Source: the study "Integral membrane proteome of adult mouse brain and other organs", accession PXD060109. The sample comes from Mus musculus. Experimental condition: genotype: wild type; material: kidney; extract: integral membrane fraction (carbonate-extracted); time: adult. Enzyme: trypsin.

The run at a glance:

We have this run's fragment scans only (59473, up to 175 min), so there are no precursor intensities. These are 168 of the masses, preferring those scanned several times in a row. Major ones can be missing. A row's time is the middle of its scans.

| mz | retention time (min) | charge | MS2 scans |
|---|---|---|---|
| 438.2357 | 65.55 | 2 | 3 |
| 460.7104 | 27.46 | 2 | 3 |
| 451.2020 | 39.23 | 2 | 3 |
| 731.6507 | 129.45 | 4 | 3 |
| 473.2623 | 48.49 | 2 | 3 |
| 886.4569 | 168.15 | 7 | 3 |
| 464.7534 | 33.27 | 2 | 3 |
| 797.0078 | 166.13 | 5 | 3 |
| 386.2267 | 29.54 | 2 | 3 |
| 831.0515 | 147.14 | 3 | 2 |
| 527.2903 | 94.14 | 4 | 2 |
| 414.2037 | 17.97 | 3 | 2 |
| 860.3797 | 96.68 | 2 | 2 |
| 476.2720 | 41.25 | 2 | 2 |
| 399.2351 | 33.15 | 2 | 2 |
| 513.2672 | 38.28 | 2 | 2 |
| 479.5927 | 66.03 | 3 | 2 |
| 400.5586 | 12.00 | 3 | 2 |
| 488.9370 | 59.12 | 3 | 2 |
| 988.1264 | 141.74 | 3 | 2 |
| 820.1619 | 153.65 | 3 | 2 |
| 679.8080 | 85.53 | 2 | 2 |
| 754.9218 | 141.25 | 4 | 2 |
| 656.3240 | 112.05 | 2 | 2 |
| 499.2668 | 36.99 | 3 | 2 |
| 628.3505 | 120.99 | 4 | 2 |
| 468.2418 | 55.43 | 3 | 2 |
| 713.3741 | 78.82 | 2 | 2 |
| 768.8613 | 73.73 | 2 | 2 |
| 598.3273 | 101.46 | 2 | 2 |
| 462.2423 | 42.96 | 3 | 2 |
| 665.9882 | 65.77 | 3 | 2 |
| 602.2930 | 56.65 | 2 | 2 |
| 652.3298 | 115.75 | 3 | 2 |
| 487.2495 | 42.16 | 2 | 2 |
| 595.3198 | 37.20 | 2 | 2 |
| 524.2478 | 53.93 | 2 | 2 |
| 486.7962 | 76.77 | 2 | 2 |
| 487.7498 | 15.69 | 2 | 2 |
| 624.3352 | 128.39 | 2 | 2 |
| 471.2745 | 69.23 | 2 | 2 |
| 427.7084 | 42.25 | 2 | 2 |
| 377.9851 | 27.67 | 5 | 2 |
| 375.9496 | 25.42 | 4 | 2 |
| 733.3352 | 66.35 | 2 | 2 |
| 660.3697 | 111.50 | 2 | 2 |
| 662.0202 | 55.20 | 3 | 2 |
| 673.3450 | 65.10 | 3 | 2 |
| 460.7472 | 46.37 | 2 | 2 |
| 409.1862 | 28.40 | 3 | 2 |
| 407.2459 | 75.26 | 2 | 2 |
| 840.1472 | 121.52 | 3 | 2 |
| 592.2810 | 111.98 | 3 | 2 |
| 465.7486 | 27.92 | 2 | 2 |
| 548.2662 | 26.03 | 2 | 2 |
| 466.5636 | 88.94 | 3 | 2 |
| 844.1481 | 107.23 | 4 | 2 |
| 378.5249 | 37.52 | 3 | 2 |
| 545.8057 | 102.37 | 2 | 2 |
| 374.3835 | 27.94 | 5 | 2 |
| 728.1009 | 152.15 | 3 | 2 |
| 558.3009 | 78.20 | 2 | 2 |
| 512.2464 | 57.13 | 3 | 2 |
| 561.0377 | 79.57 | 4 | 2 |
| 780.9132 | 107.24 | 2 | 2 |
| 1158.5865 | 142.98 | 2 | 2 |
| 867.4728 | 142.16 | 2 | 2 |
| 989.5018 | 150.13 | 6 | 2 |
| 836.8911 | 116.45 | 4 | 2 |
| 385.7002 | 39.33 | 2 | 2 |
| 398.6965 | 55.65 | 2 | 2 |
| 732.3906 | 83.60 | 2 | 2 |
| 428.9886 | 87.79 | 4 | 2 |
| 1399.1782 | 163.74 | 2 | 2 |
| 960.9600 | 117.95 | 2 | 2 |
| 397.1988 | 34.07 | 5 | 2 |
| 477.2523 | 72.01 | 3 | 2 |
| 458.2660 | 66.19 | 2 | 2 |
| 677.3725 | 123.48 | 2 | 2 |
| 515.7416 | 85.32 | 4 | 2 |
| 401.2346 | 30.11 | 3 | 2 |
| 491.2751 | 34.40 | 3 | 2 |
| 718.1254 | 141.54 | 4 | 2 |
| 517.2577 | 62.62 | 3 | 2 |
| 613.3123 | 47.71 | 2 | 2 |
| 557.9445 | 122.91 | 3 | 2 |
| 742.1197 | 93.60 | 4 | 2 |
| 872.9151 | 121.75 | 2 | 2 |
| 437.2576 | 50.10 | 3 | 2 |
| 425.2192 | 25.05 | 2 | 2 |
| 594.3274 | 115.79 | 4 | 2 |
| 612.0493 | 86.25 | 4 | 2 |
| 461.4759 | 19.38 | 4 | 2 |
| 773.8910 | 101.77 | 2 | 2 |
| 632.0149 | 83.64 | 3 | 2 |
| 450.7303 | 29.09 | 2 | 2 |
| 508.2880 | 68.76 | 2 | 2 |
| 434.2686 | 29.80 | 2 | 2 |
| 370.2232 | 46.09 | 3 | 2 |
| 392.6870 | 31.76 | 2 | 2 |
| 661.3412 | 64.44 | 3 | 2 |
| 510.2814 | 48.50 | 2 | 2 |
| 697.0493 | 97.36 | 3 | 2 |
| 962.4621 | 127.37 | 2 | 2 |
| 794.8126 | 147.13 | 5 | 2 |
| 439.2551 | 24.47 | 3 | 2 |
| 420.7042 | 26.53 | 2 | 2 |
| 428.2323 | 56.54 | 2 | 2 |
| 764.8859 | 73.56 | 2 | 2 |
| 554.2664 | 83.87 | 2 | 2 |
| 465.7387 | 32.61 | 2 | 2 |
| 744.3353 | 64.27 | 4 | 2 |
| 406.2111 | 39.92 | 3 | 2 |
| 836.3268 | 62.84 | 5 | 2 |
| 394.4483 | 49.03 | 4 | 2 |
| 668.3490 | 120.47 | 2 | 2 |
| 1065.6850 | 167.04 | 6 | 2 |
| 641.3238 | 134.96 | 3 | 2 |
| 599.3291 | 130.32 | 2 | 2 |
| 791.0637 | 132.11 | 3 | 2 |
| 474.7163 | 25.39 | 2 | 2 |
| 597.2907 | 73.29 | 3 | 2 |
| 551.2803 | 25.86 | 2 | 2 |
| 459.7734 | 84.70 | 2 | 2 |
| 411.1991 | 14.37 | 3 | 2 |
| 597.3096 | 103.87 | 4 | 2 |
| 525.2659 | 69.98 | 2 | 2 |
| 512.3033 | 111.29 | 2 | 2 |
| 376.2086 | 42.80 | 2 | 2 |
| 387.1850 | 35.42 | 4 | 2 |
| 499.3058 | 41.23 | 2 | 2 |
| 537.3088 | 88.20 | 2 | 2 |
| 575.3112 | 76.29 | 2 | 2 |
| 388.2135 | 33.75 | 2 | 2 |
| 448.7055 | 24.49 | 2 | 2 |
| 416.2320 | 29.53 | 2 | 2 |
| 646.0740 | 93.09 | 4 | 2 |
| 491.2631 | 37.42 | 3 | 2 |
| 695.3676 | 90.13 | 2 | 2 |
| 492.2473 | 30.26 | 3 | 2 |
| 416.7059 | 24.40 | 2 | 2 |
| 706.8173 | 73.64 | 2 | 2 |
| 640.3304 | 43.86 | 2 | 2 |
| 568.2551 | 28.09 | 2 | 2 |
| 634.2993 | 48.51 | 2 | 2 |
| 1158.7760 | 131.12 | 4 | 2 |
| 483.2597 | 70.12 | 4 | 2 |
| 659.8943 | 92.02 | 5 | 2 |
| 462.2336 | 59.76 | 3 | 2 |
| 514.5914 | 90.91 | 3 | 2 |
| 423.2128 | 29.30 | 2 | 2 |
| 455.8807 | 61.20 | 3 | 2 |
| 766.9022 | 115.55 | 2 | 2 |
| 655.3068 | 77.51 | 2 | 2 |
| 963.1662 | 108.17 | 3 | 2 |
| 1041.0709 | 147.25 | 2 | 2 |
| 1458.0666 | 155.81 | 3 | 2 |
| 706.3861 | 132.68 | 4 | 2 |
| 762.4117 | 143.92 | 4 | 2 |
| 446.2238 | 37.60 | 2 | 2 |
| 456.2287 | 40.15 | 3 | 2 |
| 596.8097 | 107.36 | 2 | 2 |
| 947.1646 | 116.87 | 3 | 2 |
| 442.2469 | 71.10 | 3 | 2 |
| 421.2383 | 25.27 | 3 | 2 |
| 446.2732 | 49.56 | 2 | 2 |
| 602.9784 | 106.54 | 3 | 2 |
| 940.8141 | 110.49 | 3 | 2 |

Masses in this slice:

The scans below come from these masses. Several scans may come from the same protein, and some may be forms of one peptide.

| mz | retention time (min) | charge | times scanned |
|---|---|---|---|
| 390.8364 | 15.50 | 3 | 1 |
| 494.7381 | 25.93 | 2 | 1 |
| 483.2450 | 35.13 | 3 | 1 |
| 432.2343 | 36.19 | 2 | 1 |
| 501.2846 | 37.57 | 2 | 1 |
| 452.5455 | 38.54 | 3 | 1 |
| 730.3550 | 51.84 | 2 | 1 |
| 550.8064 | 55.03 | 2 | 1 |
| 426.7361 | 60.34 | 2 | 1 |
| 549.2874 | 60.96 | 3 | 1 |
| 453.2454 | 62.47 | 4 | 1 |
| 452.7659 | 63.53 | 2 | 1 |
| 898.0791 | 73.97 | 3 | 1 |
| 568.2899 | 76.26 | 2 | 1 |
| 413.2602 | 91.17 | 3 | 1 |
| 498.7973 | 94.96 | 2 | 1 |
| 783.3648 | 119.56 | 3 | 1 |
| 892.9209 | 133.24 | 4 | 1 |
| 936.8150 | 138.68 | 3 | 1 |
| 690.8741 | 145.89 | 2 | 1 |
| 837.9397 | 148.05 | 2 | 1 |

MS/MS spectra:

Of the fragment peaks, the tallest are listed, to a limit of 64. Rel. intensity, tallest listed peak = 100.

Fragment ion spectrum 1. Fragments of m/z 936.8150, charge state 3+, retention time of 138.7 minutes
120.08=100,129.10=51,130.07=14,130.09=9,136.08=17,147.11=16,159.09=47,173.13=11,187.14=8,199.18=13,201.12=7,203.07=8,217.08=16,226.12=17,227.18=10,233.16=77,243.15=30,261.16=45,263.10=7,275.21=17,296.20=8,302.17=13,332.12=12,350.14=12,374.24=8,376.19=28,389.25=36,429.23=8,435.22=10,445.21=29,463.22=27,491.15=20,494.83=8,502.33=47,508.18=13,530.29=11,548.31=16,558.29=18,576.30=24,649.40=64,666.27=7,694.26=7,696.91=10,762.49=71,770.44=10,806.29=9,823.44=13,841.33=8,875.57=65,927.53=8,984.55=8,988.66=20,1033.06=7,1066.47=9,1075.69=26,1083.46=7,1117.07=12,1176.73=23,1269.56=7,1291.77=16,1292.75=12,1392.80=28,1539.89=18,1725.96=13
Putative peptide: LFDSIC(triox)NNKWFTDTSIILFLNKK 85% or other 15%
From: Guanine nucleotide-binding protein G(i) subunit alpha-2 (Gnai2, P08752) (or a close relative)
What each peak is: y1 at 147.11, y2 at 275.21, y3 at 389.25, y4 at 502.33, y5 at 649.40, y6 at 762.49, y7 at 875.57, y8 at 988.66, y8^2+ at 494.83, y9 at 1075.69, y10 at 1176.73, y11 at 1291.77, y12 at 1392.80, y12^2+ at 696.91, y13 at 1539.89, y13^2+ at 770.44, y14 at 1725.96, y15^2+ at 927.53, y16^2+ at 984.55, y18^2+ at 1117.07, b2 at 261.16, b3 at 376.19, b4 at 463.22, b5 at 576.30, b10 at 1269.56, y1-18 at 129.10, y1-17 at 130.09, y17-17^2+ at 1033.06, b2-18 at 243.15, b4-18 at 445.21, b5-18 at 558.29, a2 at 233.16, a5 at 548.31, int(SI-28) at 173.13, int(II-28) at 199.18, int(SI) at 201.12, int(DS) at 203.07, int(TD) at 217.08, int(II) at 227.18, int(FD) at 263.10, int(TSI) at 302.17, int(FDS-18) at 332.12, int(FDS) at 350.14, int(ILF) at 374.24, int(C(triox)NNK) at 508.18, immonium F at 120.08, immonium W at 159.09

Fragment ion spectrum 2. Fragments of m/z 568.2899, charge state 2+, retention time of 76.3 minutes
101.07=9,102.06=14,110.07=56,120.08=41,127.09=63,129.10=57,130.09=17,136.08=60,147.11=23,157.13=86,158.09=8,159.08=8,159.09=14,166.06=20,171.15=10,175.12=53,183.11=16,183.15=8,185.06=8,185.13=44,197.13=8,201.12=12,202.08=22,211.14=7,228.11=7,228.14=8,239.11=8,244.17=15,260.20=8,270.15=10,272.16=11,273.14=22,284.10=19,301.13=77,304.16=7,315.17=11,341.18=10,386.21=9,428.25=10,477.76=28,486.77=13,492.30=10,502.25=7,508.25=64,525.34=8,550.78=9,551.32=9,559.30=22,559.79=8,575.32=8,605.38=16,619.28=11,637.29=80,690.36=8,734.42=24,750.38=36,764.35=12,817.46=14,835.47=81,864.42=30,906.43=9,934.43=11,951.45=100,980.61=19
Putative peptide: ALSNIEGFER 99%
From: Integrin alpha-IIb (Itga2b, Q9QUM0)
What each peak is: y1 at 175.12, y2 at 304.16, y4 at 508.25, y5 at 637.29, y6 at 750.38, y7 at 864.42, y8 at 951.45, b2 at 185.13, b3 at 272.16, b4 at 386.21, y1-17 at 158.09, y5-18 at 619.28, y8-17 at 934.43, a2 at 157.13, a3 at 244.17, int(LS-18) at 183.11, int(LS) at 201.12, int(SN) at 202.08, int(NI) at 228.14, int(LSN) at 315.17, int(LSNI) at 428.25, immonium E at 102.06, immonium F at 120.08

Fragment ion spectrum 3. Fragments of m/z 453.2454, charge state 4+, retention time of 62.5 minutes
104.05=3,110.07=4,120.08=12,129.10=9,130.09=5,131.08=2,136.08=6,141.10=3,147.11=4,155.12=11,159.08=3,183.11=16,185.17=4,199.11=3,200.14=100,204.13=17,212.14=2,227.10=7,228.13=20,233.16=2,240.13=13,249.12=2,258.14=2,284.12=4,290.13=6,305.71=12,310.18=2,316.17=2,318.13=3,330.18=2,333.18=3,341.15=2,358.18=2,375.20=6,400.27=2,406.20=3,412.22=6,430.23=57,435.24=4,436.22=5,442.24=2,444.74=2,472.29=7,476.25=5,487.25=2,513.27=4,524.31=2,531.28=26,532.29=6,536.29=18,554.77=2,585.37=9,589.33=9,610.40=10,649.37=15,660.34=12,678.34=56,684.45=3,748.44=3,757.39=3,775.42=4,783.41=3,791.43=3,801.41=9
Putative peptide: unassigned
Part of the spectrum fits: NLFTPEGK, 2+, precursor 453.24. Ions: y1 at 147.11, y2 at 204.13, b2 at 228.13, y3 at 333.18, b3 at 375.20, y4 at 430.23, b4 at 476.25, y5 at 531.28, y6 at 678.34, y7 at 791.43

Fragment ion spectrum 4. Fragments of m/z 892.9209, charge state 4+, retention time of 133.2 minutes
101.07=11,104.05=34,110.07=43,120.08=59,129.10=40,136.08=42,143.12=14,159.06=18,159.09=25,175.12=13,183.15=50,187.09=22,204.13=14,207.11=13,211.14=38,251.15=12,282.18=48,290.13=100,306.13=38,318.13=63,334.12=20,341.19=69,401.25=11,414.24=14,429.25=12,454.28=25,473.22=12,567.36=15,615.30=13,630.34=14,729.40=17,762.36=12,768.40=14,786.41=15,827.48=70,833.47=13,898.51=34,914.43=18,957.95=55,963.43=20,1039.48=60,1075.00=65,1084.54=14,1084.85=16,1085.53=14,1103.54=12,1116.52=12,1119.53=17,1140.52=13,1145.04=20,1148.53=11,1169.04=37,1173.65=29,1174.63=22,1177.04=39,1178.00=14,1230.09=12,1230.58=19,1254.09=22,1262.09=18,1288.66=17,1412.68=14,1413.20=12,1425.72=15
Putative peptide: M(ox)WPLAFGSGVGLGMAYSNC(cam)QHDFQAPYLLHGK 99%
From: MICOS complex subunit Mic10 (Micos10, Q7TNS2)
What each peak is: y2 at 204.13, y3 at 341.19, y4 at 454.28, y5 at 567.36, y7 at 827.48, y7^2+ at 414.24, y8 at 898.51, y10 at 1173.65, y11 at 1288.66, y12 at 1425.72, y15^2+ at 914.43, y16^2+ at 957.95, y17^2+ at 1039.48, y18^2+ at 1075.00, y19^2+ at 1140.52, y20^2+ at 1169.04, y22^2+ at 1254.09, b2 at 334.12, b5 at 615.30, b6 at 762.36, b9 at 963.43, b11 at 1119.53, y1-18 at 129.10, a2 at 306.13, int(PL-28) at 183.15, int(PL) at 211.14, int(LH) at 251.15, int(PLA) at 282.18, immonium Q at 101.07, immonium M at 104.05, immonium H at 110.07, immonium F at 120.08, immonium Y at 136.08, immonium W at 159.09

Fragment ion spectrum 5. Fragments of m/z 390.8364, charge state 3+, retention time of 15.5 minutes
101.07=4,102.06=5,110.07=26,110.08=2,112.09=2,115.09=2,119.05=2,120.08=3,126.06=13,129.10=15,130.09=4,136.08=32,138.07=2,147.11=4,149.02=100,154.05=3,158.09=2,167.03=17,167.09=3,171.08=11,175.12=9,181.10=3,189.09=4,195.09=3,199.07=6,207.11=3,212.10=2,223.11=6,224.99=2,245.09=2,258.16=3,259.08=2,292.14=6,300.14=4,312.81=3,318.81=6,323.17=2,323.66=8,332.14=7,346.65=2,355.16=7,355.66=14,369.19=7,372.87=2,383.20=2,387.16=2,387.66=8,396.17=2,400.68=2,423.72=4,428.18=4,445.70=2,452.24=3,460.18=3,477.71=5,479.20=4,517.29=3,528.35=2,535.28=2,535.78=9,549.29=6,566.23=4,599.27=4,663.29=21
Putative peptide: ESPGHPSC(cam)SGR 99%
From: Integrin beta-6 (Itgb6, Q9Z0T9)
What each peak is: y1 at 175.12, y4 at 479.20, y5 at 566.23, y6 at 663.29, y6^2+ at 332.14, y7^2+ at 400.68, y9^2+ at 477.71, y9^3+ at 318.81, b7^2+ at 346.65, y1-17 at 158.09, b2-18 at 199.07, a1 at 102.06, a2 at 189.09, int(PGH) at 292.14, immonium H at 110.07, immonium R-17 at 112.09

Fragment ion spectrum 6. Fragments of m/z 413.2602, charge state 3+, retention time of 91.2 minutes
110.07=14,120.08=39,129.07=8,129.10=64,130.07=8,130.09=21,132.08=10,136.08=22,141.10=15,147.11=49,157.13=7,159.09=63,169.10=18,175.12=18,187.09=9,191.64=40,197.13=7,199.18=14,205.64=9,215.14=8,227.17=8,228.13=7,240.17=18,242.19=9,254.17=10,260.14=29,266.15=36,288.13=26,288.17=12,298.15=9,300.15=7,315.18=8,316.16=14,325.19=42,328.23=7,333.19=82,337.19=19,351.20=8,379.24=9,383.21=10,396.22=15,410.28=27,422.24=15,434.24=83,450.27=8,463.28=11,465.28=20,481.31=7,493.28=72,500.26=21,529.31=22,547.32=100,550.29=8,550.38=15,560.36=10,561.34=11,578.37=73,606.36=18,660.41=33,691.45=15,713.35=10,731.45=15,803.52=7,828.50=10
Putative peptide: LKAPPAILTWK 99%
From: Solute carrier family 13 member 2 (Slc13a2, Q9ES88)
What each peak is: y1 at 147.11, y2 at 333.19, y3 at 434.24, y4 at 547.32, y5 at 660.41, y6 at 731.45, y7 at 828.50, y8^2+ at 463.28, b2 at 242.19, b4 at 410.28, b4^2+ at 205.64, b6 at 578.37, b7 at 691.45, y1-18 at 129.10, y1-17 at 130.09, y2-18 at 315.18, y2-17 at 316.16, y4-18 at 529.31, b4-17^2+ at 197.13, b6-18 at 560.36, b6-17 at 561.34, int(AP-28) at 141.10, int(AP) at 169.10, int(IL-28) at 199.18, int(LT) at 215.14, int(IL) at 227.17, int(TW-28) at 260.14, int(APP) at 266.15, int(TW) at 288.13, int(ILT) at 328.23, int(APPA) at 337.19, int(PPAI) at 379.24, immonium W at 159.09

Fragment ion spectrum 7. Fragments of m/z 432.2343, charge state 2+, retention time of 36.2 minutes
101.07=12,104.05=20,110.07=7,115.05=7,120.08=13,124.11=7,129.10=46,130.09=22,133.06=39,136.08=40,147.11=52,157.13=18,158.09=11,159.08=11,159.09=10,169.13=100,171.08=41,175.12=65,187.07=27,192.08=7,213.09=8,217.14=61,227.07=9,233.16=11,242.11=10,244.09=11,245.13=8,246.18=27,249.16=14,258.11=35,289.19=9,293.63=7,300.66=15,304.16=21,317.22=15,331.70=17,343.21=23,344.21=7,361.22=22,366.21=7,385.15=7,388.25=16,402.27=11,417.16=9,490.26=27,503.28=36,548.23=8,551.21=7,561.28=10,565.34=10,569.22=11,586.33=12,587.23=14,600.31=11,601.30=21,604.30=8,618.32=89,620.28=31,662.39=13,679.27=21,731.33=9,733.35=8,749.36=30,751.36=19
Putative peptide: GGSPYIAAK 90%
From: Mitochondrial import inner membrane translocase subunit TIM14 (Dnajc19, Q9CQV7)
What each peak is: y1 at 147.11, y3 at 289.19, y4 at 402.27, y5 at 565.34, y6 at 662.39, y6^2+ at 331.70, b2 at 115.05, y1-18 at 129.10, y1-17 at 130.09, y7-18^2+ at 366.21, immonium Y at 136.08

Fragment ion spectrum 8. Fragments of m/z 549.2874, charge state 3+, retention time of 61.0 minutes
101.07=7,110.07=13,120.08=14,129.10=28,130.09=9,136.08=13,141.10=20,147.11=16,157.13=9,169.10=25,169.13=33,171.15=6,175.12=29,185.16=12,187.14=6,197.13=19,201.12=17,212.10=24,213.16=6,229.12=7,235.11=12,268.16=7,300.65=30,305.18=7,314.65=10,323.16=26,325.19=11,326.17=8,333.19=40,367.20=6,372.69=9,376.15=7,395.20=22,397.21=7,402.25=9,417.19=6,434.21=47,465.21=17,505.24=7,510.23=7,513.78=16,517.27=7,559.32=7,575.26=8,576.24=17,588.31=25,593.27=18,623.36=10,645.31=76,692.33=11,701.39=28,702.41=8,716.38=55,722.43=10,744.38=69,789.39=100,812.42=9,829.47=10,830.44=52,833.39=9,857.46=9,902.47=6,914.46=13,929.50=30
Putative peptide: no reliable match

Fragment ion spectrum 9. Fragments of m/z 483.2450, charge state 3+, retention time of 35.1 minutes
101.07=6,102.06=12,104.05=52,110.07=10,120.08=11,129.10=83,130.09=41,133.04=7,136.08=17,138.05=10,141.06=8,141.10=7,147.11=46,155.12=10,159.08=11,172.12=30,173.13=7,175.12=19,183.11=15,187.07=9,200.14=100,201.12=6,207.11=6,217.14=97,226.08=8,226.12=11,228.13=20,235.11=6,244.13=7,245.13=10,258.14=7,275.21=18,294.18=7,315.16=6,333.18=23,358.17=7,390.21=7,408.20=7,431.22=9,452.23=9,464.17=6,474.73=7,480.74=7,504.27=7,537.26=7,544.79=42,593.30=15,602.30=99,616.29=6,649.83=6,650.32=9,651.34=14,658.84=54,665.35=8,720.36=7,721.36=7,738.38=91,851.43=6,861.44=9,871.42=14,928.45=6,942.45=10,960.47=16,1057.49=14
Putative peptide: MIDKNLREDGEK 99%
From: Guanine nucleotide-binding protein G(i) subunit alpha-2 (Gnai2, P08752)
What each peak is: y1 at 147.11, y3 at 333.18, y8 at 960.47, y8^2+ at 480.74, y9^2+ at 544.79, y11^2+ at 658.84, b2 at 245.13, b5 at 602.30, y1-18 at 129.10, y1-17 at 130.09, y2-18 at 258.14, y3-18 at 315.16, y6-18^2+ at 358.17, y8-18 at 942.45, y10-18^2+ at 593.30, y11-18^2+ at 649.83, y11-17^2+ at 650.32, a2 at 217.14, int(GE-28) at 159.08, int(GE) at 187.07, int(NL-28) at 200.14, int(NL) at 228.13, int(DK) at 244.13, immonium E at 102.06, immonium M at 104.05

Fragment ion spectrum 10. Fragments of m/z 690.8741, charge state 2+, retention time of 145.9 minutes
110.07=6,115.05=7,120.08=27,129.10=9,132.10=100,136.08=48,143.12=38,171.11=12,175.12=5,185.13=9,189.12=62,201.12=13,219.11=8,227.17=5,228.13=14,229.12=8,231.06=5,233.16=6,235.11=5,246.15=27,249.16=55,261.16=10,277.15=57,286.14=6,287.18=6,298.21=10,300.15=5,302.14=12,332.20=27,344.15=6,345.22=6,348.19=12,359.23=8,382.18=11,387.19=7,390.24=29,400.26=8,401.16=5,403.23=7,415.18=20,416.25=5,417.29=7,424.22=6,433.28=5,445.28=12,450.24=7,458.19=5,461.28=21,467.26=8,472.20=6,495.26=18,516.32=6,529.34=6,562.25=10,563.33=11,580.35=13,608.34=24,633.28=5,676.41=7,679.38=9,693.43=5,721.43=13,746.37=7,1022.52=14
Putative peptide: YLLAFLADDLGGL 99%
From: Caspase recruitment domain-containing protein 19 (Card19, Q9D1I2)
What each peak is: y1 at 132.10, y2 at 189.12, y3 at 246.15, y4 at 359.23, b2 at 277.15, b3 at 390.24, b4 at 461.28, b5 at 608.34, b6 at 721.43, b9 at 1022.52, y2-18 at 171.11, y3-18 at 228.13, a2 at 249.16, a4 at 433.28, a5 at 580.35, a6 at 693.43, int(GG) at 115.05, int(LA) at 185.13, int(DL-28) at 201.12, int(AF) at 219.11, int(LL) at 227.17, int(DL) at 229.12, int(DD) at 231.06, int(FL-28) at 233.16, int(FL) at 261.16, int(DLG) at 286.14, int(LLA) at 298.21, int(LAD) at 300.15, int(LAF) at 332.20, int(DDL) at 344.15, int(DDLG) at 401.16, int(AFLA) at 403.23, int(LADD) at 415.18, int(LLAF) at 445.28, immonium F at 120.08, immonium Y at 136.08

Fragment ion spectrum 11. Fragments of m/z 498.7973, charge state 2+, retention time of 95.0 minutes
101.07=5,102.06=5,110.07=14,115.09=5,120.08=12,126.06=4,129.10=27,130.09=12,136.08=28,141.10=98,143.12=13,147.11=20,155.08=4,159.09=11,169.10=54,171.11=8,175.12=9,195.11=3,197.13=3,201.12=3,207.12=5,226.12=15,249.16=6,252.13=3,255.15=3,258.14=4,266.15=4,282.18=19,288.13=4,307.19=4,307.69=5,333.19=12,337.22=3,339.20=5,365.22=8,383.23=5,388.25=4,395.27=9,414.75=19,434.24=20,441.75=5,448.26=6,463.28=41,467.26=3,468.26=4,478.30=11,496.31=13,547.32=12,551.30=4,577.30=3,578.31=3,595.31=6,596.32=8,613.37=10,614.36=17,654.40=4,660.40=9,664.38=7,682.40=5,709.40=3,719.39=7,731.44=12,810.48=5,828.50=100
Relative to scan 6, the neutral mass is about 241.18 Da lighter. Recurring here: that scan's y1, y2, y3, y4, y5, y6, y7 and y8^2+. Shifted by that mass: that scan's b4 to 169.10 (b2 here).
Putative peptide: APPAILTWK 99%
From: Solute carrier family 13 member 2 (Slc13a2, Q9ES88)
What each peak is: y1 at 147.11, y2 at 333.19, y3 at 434.24, y4 at 547.32, y5 at 660.40, y6 at 731.44, y7 at 828.50, y7^2+ at 414.75, y8^2+ at 463.28, b2 at 169.10, b3 at 266.15, y1-18 at 129.10, y1-17 at 130.09, y7-18 at 810.48, a2 at 141.10, int(PP) at 195.11, int(PAI) at 282.18, int(TW) at 288.13, int(PAIL) at 395.27, int(PAILT) at 496.31, immonium W at 159.09

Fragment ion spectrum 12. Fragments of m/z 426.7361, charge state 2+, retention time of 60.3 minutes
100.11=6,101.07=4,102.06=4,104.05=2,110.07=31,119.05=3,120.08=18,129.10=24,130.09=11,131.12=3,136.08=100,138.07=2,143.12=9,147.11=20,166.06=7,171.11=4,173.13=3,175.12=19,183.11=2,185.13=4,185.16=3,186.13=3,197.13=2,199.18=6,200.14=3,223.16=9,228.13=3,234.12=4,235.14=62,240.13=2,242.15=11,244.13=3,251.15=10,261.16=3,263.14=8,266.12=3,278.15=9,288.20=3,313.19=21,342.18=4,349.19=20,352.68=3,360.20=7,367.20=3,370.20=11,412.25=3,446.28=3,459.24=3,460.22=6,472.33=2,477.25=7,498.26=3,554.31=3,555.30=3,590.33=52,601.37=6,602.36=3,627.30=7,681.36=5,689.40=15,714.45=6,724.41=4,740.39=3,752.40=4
Putative peptide: YVLQAMK 99%
From: Mitochondrial import inner membrane translocase subunit TIM14 (Dnajc19, Q9CQV7)
What each peak is: y1 at 147.11, y2 at 278.15, y3 at 349.19, y4 at 477.25, y5 at 590.33, y6 at 689.40, b2 at 263.14, y1-18 at 129.10, y1-17 at 130.09, y4-18 at 459.24, y4-17 at 460.22, a2 at 235.14, int(LQ) at 242.15, int(LQA) at 313.19, int(VLQA) at 412.25, immonium Q at 101.07, immonium M at 104.05, immonium Y at 136.08

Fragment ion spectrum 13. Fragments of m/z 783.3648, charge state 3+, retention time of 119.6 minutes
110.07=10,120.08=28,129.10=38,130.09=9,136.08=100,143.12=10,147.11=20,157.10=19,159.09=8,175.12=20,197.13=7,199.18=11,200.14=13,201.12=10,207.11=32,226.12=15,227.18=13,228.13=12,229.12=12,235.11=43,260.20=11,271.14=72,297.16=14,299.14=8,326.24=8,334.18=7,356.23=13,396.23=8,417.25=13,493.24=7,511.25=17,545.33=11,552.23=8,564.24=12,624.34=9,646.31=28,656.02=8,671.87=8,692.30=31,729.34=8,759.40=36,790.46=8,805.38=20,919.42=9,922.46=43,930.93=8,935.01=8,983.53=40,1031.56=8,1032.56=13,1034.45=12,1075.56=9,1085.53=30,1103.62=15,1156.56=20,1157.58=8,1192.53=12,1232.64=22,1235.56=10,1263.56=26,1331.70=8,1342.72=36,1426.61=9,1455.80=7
Putative peptide: (fo)-SREYQLNDSAAYYLNDLER 40% or S(fo)REYQLNDSAAYYLNDLER 15% or other 45%
Positional isomers that this scan does not fully resolve.
From: Guanine nucleotide-binding protein G(i) subunit alpha-2 (Gnai2, P08752), if the peptide is right
What each peak is for the leading candidate: y1 at 175.12, y3 at 417.25, y5 at 646.31, y6 at 759.40, y7 at 922.46, y8 at 1085.53, y9 at 1156.56, b4 at 564.24, b5 at 692.30, b6 at 805.38, b7 at 919.42, b8 at 1034.45, b10 at 1192.53, b11 at 1263.56, b12 at 1426.61, a11 at 1235.56, int(AYYL) at 511.25, immonium Y at 136.08

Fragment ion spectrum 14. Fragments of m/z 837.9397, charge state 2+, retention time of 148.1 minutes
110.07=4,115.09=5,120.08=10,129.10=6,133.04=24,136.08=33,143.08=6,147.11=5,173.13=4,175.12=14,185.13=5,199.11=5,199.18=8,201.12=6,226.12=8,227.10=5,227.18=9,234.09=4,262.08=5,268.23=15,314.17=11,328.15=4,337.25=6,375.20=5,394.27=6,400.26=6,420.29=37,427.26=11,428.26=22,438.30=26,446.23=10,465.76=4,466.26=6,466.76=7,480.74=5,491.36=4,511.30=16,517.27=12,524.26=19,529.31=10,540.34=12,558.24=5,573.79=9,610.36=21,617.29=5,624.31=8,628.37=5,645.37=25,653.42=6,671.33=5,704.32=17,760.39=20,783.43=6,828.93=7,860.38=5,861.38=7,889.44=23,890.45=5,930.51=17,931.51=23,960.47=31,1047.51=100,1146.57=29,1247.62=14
Putative peptide: (myr)-GC(cam)TVSAEDKAAAER 85% or other 15%
From: Guanine nucleotide-binding protein G(i) subunit alpha-2 (Gnai2, P08752)
What each peak is: y1 at 175.12, y3 at 375.20, y4 at 446.23, y5 at 517.27, y6 at 645.37, y7 at 760.39, y8 at 889.44, y9 at 960.47, y9^2+ at 480.74, y10 at 1047.51, y10^2+ at 524.26, y11 at 1146.57, y11^2+ at 573.79, y12 at 1247.62, y12^2+ at 624.31, b1 at 268.23, b2 at 428.26, b3 at 529.31, b4 at 628.37, b3-18 at 511.30, b4-18 at 610.36, a2 at 400.26, precursor-18^2+ at 828.93, int(AA-28) at 115.09, int(AA) at 143.08, int(TV-28) at 173.13, int(TV) at 201.12, int(C(cam)T-28) at 234.09, int(C(cam)T) at 262.08, immonium C(cam) at 133.04

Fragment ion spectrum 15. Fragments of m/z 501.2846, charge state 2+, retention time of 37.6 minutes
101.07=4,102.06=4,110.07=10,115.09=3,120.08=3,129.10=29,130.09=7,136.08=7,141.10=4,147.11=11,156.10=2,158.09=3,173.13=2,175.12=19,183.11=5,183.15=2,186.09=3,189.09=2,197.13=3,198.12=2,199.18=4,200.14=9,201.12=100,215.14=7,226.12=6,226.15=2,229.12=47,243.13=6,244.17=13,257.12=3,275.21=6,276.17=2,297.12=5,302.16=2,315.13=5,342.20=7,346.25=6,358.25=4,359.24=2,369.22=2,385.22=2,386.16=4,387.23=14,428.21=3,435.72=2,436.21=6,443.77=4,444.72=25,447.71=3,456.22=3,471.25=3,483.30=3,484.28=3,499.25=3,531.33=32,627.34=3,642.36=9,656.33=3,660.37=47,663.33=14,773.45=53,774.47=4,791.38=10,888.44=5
Putative peptide: DLLEGQAKK 99%
From: Mitochondrial import inner membrane translocase subunit TIM14 (Dnajc19, Q9CQV7)
What each peak is: y1 at 147.11, y2 at 275.21, y3 at 346.25, y5 at 531.33, y6 at 660.37, y7 at 773.45, y7^2+ at 387.23, y8^2+ at 443.77, b2 at 229.12, b3 at 342.20, y1-18 at 129.10, y1-17 at 130.09, y6-18 at 642.36, a2 at 201.12, int(GQ-28) at 158.09, int(GQ) at 186.09, int(AK) at 200.14, int(LE-28) at 215.14, int(LE) at 243.13, int(GQA) at 257.12, int(EGQ-18) at 297.12, int(EGQ) at 315.13, int(GQAK) at 385.22, int(EGQA) at 386.16, int(LEGQ) at 428.21, immonium Q at 101.07, immonium E at 102.06

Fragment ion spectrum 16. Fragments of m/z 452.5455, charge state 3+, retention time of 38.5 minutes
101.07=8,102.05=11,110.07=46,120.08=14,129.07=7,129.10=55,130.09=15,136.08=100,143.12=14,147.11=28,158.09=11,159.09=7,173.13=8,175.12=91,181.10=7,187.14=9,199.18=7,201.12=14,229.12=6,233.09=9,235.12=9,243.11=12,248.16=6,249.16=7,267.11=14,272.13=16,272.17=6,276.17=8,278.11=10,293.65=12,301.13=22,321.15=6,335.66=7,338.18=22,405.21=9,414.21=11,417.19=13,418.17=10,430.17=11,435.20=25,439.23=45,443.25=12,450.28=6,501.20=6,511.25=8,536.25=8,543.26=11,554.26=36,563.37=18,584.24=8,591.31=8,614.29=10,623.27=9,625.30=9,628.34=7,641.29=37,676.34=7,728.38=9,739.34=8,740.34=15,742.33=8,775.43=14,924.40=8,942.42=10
Putative peptide: LYHEATSDTYR 99%
From: Transmembrane protein 70, mitochondrial (Tmem70, Q921N7)
What each peak is: y1 at 175.12, y2 at 338.18, y3 at 439.23, y4 at 554.26, y5 at 641.29, y6 at 742.33, y8 at 942.42, b3 at 414.21, b4 at 543.26, b4^2+ at 272.13, b5 at 614.29, y1-17 at 158.09, y4-18 at 536.25, y5-18 at 623.27, a2 at 249.16, int(HE) at 267.11, int(YH) at 301.13, int(YHE) at 430.17, immonium E at 102.05, immonium H at 110.07, immonium Y at 136.08

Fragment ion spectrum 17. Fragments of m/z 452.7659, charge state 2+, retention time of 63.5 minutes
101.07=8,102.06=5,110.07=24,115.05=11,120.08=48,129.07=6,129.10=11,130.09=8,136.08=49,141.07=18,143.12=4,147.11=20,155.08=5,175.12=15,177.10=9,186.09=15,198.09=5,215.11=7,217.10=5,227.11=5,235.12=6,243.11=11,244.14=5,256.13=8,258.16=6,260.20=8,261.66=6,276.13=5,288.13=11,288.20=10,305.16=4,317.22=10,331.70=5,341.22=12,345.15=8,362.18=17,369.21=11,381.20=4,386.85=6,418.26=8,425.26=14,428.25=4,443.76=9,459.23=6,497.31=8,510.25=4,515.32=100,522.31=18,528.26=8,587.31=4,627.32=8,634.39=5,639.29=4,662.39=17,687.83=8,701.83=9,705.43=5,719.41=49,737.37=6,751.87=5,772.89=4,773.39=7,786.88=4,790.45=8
Putative peptide: QAAFQVIK 95%
From: Solute carrier family 13 member 2 (Slc13a2, Q9ES88)
What each peak is: y1 at 147.11, y2 at 260.20, y5 at 634.39, y6 at 705.43, y1-18 at 129.10, y1-17 at 130.09, b5-18 at 528.26, b6-18 at 627.32, a1 at 101.07, precursor-18^2+ at 443.76, immonium F at 120.08
Further peaks fit a co-eluting peptide: SRHEEHERPPFVAYPHLR, 5+, precursor 452.23. Ions: y1 at 175.12, b2 at 244.14, y2 at 288.20, y3 at 425.26, b4 at 510.25, y4 at 522.31, b5 at 639.29

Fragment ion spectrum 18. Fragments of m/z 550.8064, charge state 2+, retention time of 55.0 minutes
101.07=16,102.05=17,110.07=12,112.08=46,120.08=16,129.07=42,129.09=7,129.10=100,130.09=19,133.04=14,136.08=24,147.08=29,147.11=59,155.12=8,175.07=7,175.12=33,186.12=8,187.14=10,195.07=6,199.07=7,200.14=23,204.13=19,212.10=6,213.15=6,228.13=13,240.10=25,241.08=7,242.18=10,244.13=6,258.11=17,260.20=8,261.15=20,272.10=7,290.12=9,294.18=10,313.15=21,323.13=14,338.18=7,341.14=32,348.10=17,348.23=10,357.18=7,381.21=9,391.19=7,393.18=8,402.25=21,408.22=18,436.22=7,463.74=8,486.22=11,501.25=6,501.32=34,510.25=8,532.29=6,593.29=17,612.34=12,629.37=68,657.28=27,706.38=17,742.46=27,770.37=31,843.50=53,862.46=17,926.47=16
Putative peptide: EQTLQVQVR 99%
From: Integrin beta-6 (Itgb6, Q9Z0T9)
What each peak is: y1 at 175.12, y3 at 402.25, y4 at 501.32, y5 at 629.37, y6 at 742.46, y7 at 843.50, b2 at 258.11, y5-17 at 612.34, b2-18 at 240.10, b2-17 at 241.08, b3-18 at 341.14, a1 at 102.05, immonium Q at 101.07

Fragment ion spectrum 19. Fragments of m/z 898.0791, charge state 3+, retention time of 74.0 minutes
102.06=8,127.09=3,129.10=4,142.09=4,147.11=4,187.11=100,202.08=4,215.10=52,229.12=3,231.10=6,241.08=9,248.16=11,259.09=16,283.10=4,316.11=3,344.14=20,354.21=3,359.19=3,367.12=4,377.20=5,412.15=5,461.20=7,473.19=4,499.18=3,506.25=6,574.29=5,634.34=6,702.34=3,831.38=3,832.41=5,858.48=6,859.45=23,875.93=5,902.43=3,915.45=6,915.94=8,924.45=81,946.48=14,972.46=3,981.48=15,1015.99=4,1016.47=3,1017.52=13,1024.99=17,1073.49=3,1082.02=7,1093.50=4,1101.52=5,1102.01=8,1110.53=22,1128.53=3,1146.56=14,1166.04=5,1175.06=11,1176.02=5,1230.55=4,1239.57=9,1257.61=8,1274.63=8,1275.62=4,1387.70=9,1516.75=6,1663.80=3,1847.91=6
Putative peptide: DVEEGNSNPSFELQEASPQKEETK 99%
From: Solute carrier family 13 member 2 (Slc13a2, Q9ES88)
What each peak is: y1 at 147.11, y2 at 248.16, y3 at 377.20, y4 at 506.25, y5 at 634.34, y7 at 859.45, y8 at 946.48, y9 at 1017.52, y10 at 1146.56, y11 at 1274.63, y12 at 1387.70, y13 at 1516.75, y14 at 1663.80, y14^2+ at 832.41, y15^2+ at 875.93, y16 at 1847.91, y16^2+ at 924.45, y17^2+ at 981.48, y18^2+ at 1024.99, y19^2+ at 1082.02, y20^2+ at 1110.53, y21^2+ at 1175.06, y22^2+ at 1239.57, b2 at 215.10, b3 at 344.14, b4 at 473.19, y1-18 at 129.10, y3-18 at 359.19, y11-17 at 1257.61, y16-18^2+ at 915.45, y16-17^2+ at 915.94, y17-18^2+ at 972.46, y18-18^2+ at 1015.99, y18-17^2+ at 1016.47, y19-17^2+ at 1073.49, y20-18^2+ at 1101.52, y20-17^2+ at 1102.01, y21-18^2+ at 1166.04, y22-18^2+ at 1230.55, a2 at 187.11, int(NS) at 202.08, int(VE) at 229.12, int(ET) at 231.10, int(EE-18) at 241.08, int(EE) at 259.09, int(EEG) at 316.11, int(PQK) at 354.21, int(PSFE) at 461.20, int(PSFEL) at 574.29, int(PSFELQ) at 702.34, immonium E at 102.06

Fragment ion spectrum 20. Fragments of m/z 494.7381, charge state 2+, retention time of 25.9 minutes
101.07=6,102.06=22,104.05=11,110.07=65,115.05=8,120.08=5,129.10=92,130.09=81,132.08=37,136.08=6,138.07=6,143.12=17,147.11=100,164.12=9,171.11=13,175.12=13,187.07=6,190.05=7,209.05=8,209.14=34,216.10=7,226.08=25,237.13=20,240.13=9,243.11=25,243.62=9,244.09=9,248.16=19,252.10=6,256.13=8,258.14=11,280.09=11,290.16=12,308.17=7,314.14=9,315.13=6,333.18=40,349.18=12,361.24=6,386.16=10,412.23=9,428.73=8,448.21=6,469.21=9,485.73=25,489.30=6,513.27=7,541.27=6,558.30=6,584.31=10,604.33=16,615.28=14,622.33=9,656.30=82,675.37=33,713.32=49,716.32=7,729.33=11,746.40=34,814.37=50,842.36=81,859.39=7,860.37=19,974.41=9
Putative peptide: (fo)-NLREDGEK 80% or other 20%
From: Guanine nucleotide-binding protein G(i) subunit alpha-2 (Gnai2, P08752) (or a close relative), if the peptide is right
What each peak is: y1 at 147.11, y3 at 333.18, y4 at 448.21, b2 at 256.13, b3 at 412.23, b4 at 541.27, b5 at 656.30, b6 at 713.32, b7 at 842.36, y1-18 at 129.10, y1-17 at 130.09, y2-18 at 258.14, y6-17 at 716.32, a1 at 115.05, a4 at 513.27, a7 at 814.37, precursor-18^2+ at 485.73, immonium E at 102.06

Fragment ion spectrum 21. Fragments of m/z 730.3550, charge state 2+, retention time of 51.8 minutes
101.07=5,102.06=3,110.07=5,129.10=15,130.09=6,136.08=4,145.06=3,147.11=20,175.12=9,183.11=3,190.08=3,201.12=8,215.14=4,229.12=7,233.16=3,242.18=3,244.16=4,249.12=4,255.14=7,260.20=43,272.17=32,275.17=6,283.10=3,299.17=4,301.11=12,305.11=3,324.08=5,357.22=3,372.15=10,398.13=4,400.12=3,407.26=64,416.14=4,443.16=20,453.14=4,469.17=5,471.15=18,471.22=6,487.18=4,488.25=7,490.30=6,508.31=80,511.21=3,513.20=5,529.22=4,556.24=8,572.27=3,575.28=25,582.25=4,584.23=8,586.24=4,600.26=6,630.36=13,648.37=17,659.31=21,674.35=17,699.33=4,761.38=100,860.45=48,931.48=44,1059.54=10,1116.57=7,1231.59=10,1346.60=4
Putative peptide: LDN(deam)GQAVSVSSEPR 99%
From: Solute carrier family 13 member 2 (Slc13a2, Q9ES88)
What each peak is: y1 at 175.12, y2 at 272.17, y4 at 488.25, y5 at 575.28, y6 at 674.35, y7 at 761.38, y8 at 860.45, y9 at 931.48, y10 at 1059.54, y11 at 1116.57, y12 at 1231.59, b2 at 229.12, b5 at 529.22, b6 at 600.26, b7 at 699.33, y2-17 at 255.14, y4-17 at 471.22, b5-18 at 511.21, b6-18 at 582.25, a2 at 201.12, a6 at 572.27, int(QAV) at 299.17, int(N(deam)GQ) at 301.11, int(N(deam)GQA) at 372.15, int(DN(deam)GQ) at 416.14, immonium Q at 101.07, immonium E at 102.06

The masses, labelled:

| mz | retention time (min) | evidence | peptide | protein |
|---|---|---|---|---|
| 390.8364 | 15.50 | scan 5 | ESPGHPSC(cam)SGR | Itgb6 |
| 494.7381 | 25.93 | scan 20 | (fo)-NLREDGEK (uncertain) | Gnai2 (or a close relative), if the peptide is right |
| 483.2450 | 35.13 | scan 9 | MIDKNLREDGEK | Gnai2 |
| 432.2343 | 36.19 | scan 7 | GGSPYIAAK | Dnajc19 |
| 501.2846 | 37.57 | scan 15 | DLLEGQAKK | Dnajc19 |
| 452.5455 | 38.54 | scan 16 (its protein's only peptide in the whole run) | LYHEATSDTYR | Tmem70 (rests on one peptide) |
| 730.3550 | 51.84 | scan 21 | LDN(deam)GQAVSVSSEPR | Slc13a2 |
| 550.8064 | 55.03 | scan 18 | EQTLQVQVR | Itgb6 |
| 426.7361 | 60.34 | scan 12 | YVLQAMK | Dnajc19 |
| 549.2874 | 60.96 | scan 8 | not assigned | - |
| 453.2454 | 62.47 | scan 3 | not assigned | - |
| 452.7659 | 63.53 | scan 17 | QAAFQVIK | Slc13a2 |
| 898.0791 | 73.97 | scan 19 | DVEEGNSNPSFELQEASPQKEETK | Slc13a2 |
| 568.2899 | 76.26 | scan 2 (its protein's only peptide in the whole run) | ALSNIEGFER | Itga2b (rests on one peptide) |
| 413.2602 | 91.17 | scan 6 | LKAPPAILTWK | Slc13a2 |
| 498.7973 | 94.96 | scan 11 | APPAILTWK | Slc13a2 |
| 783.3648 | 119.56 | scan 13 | (fo)-SREYQLNDSAAYYLNDLER (only a guess) | Gnai2, if the peptide is right |
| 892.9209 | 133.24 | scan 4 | M(ox)WPLAFGSGVGLGMAYSNC(cam)QHDFQAPYLLHGK | Micos10 |
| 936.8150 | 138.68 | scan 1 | LFDSIC(triox)NNKWFTDTSIILFLNKK | Gnai2 (or a close relative) |
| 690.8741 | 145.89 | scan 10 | YLLAFLADDLGGL | Card19 |
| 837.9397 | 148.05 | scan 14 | (myr)-GC(cam)TVSAEDKAAAER | Gnai2 |

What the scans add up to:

- Scans 1, 9 and 14: 3 peptides of Guanine nucleotide-binding protein G(i) subunit alpha-2 (Gnai2, P08752). These scans cover residues 2-15, 18-29 and 250-272 of its 355 residues. 1 of the peptides could also come from a close relative. Scans 13 and 20 may belong here too.
- Scans 5 and 18: 2 peptides of Integrin beta-6 (Itgb6, Q9Z0T9). These scans cover residues 118-126 and 504-514 of its 787 residues.
- Scans 6, 11, 17, 19 and 21: 5 peptides of Solute carrier family 13 member 2 (Slc13a2, Q9ES88). These scans cover residues 165-202, 304-311 and 396-406 of its 586 residues.
- Scans 7, 12 and 15: 3 peptides of Mitochondrial import inner membrane translocase subunit TIM14 (Dnajc19, Q9CQV7). These scans cover residues 21-27, 94-102 and 108-116 of its 116 residues.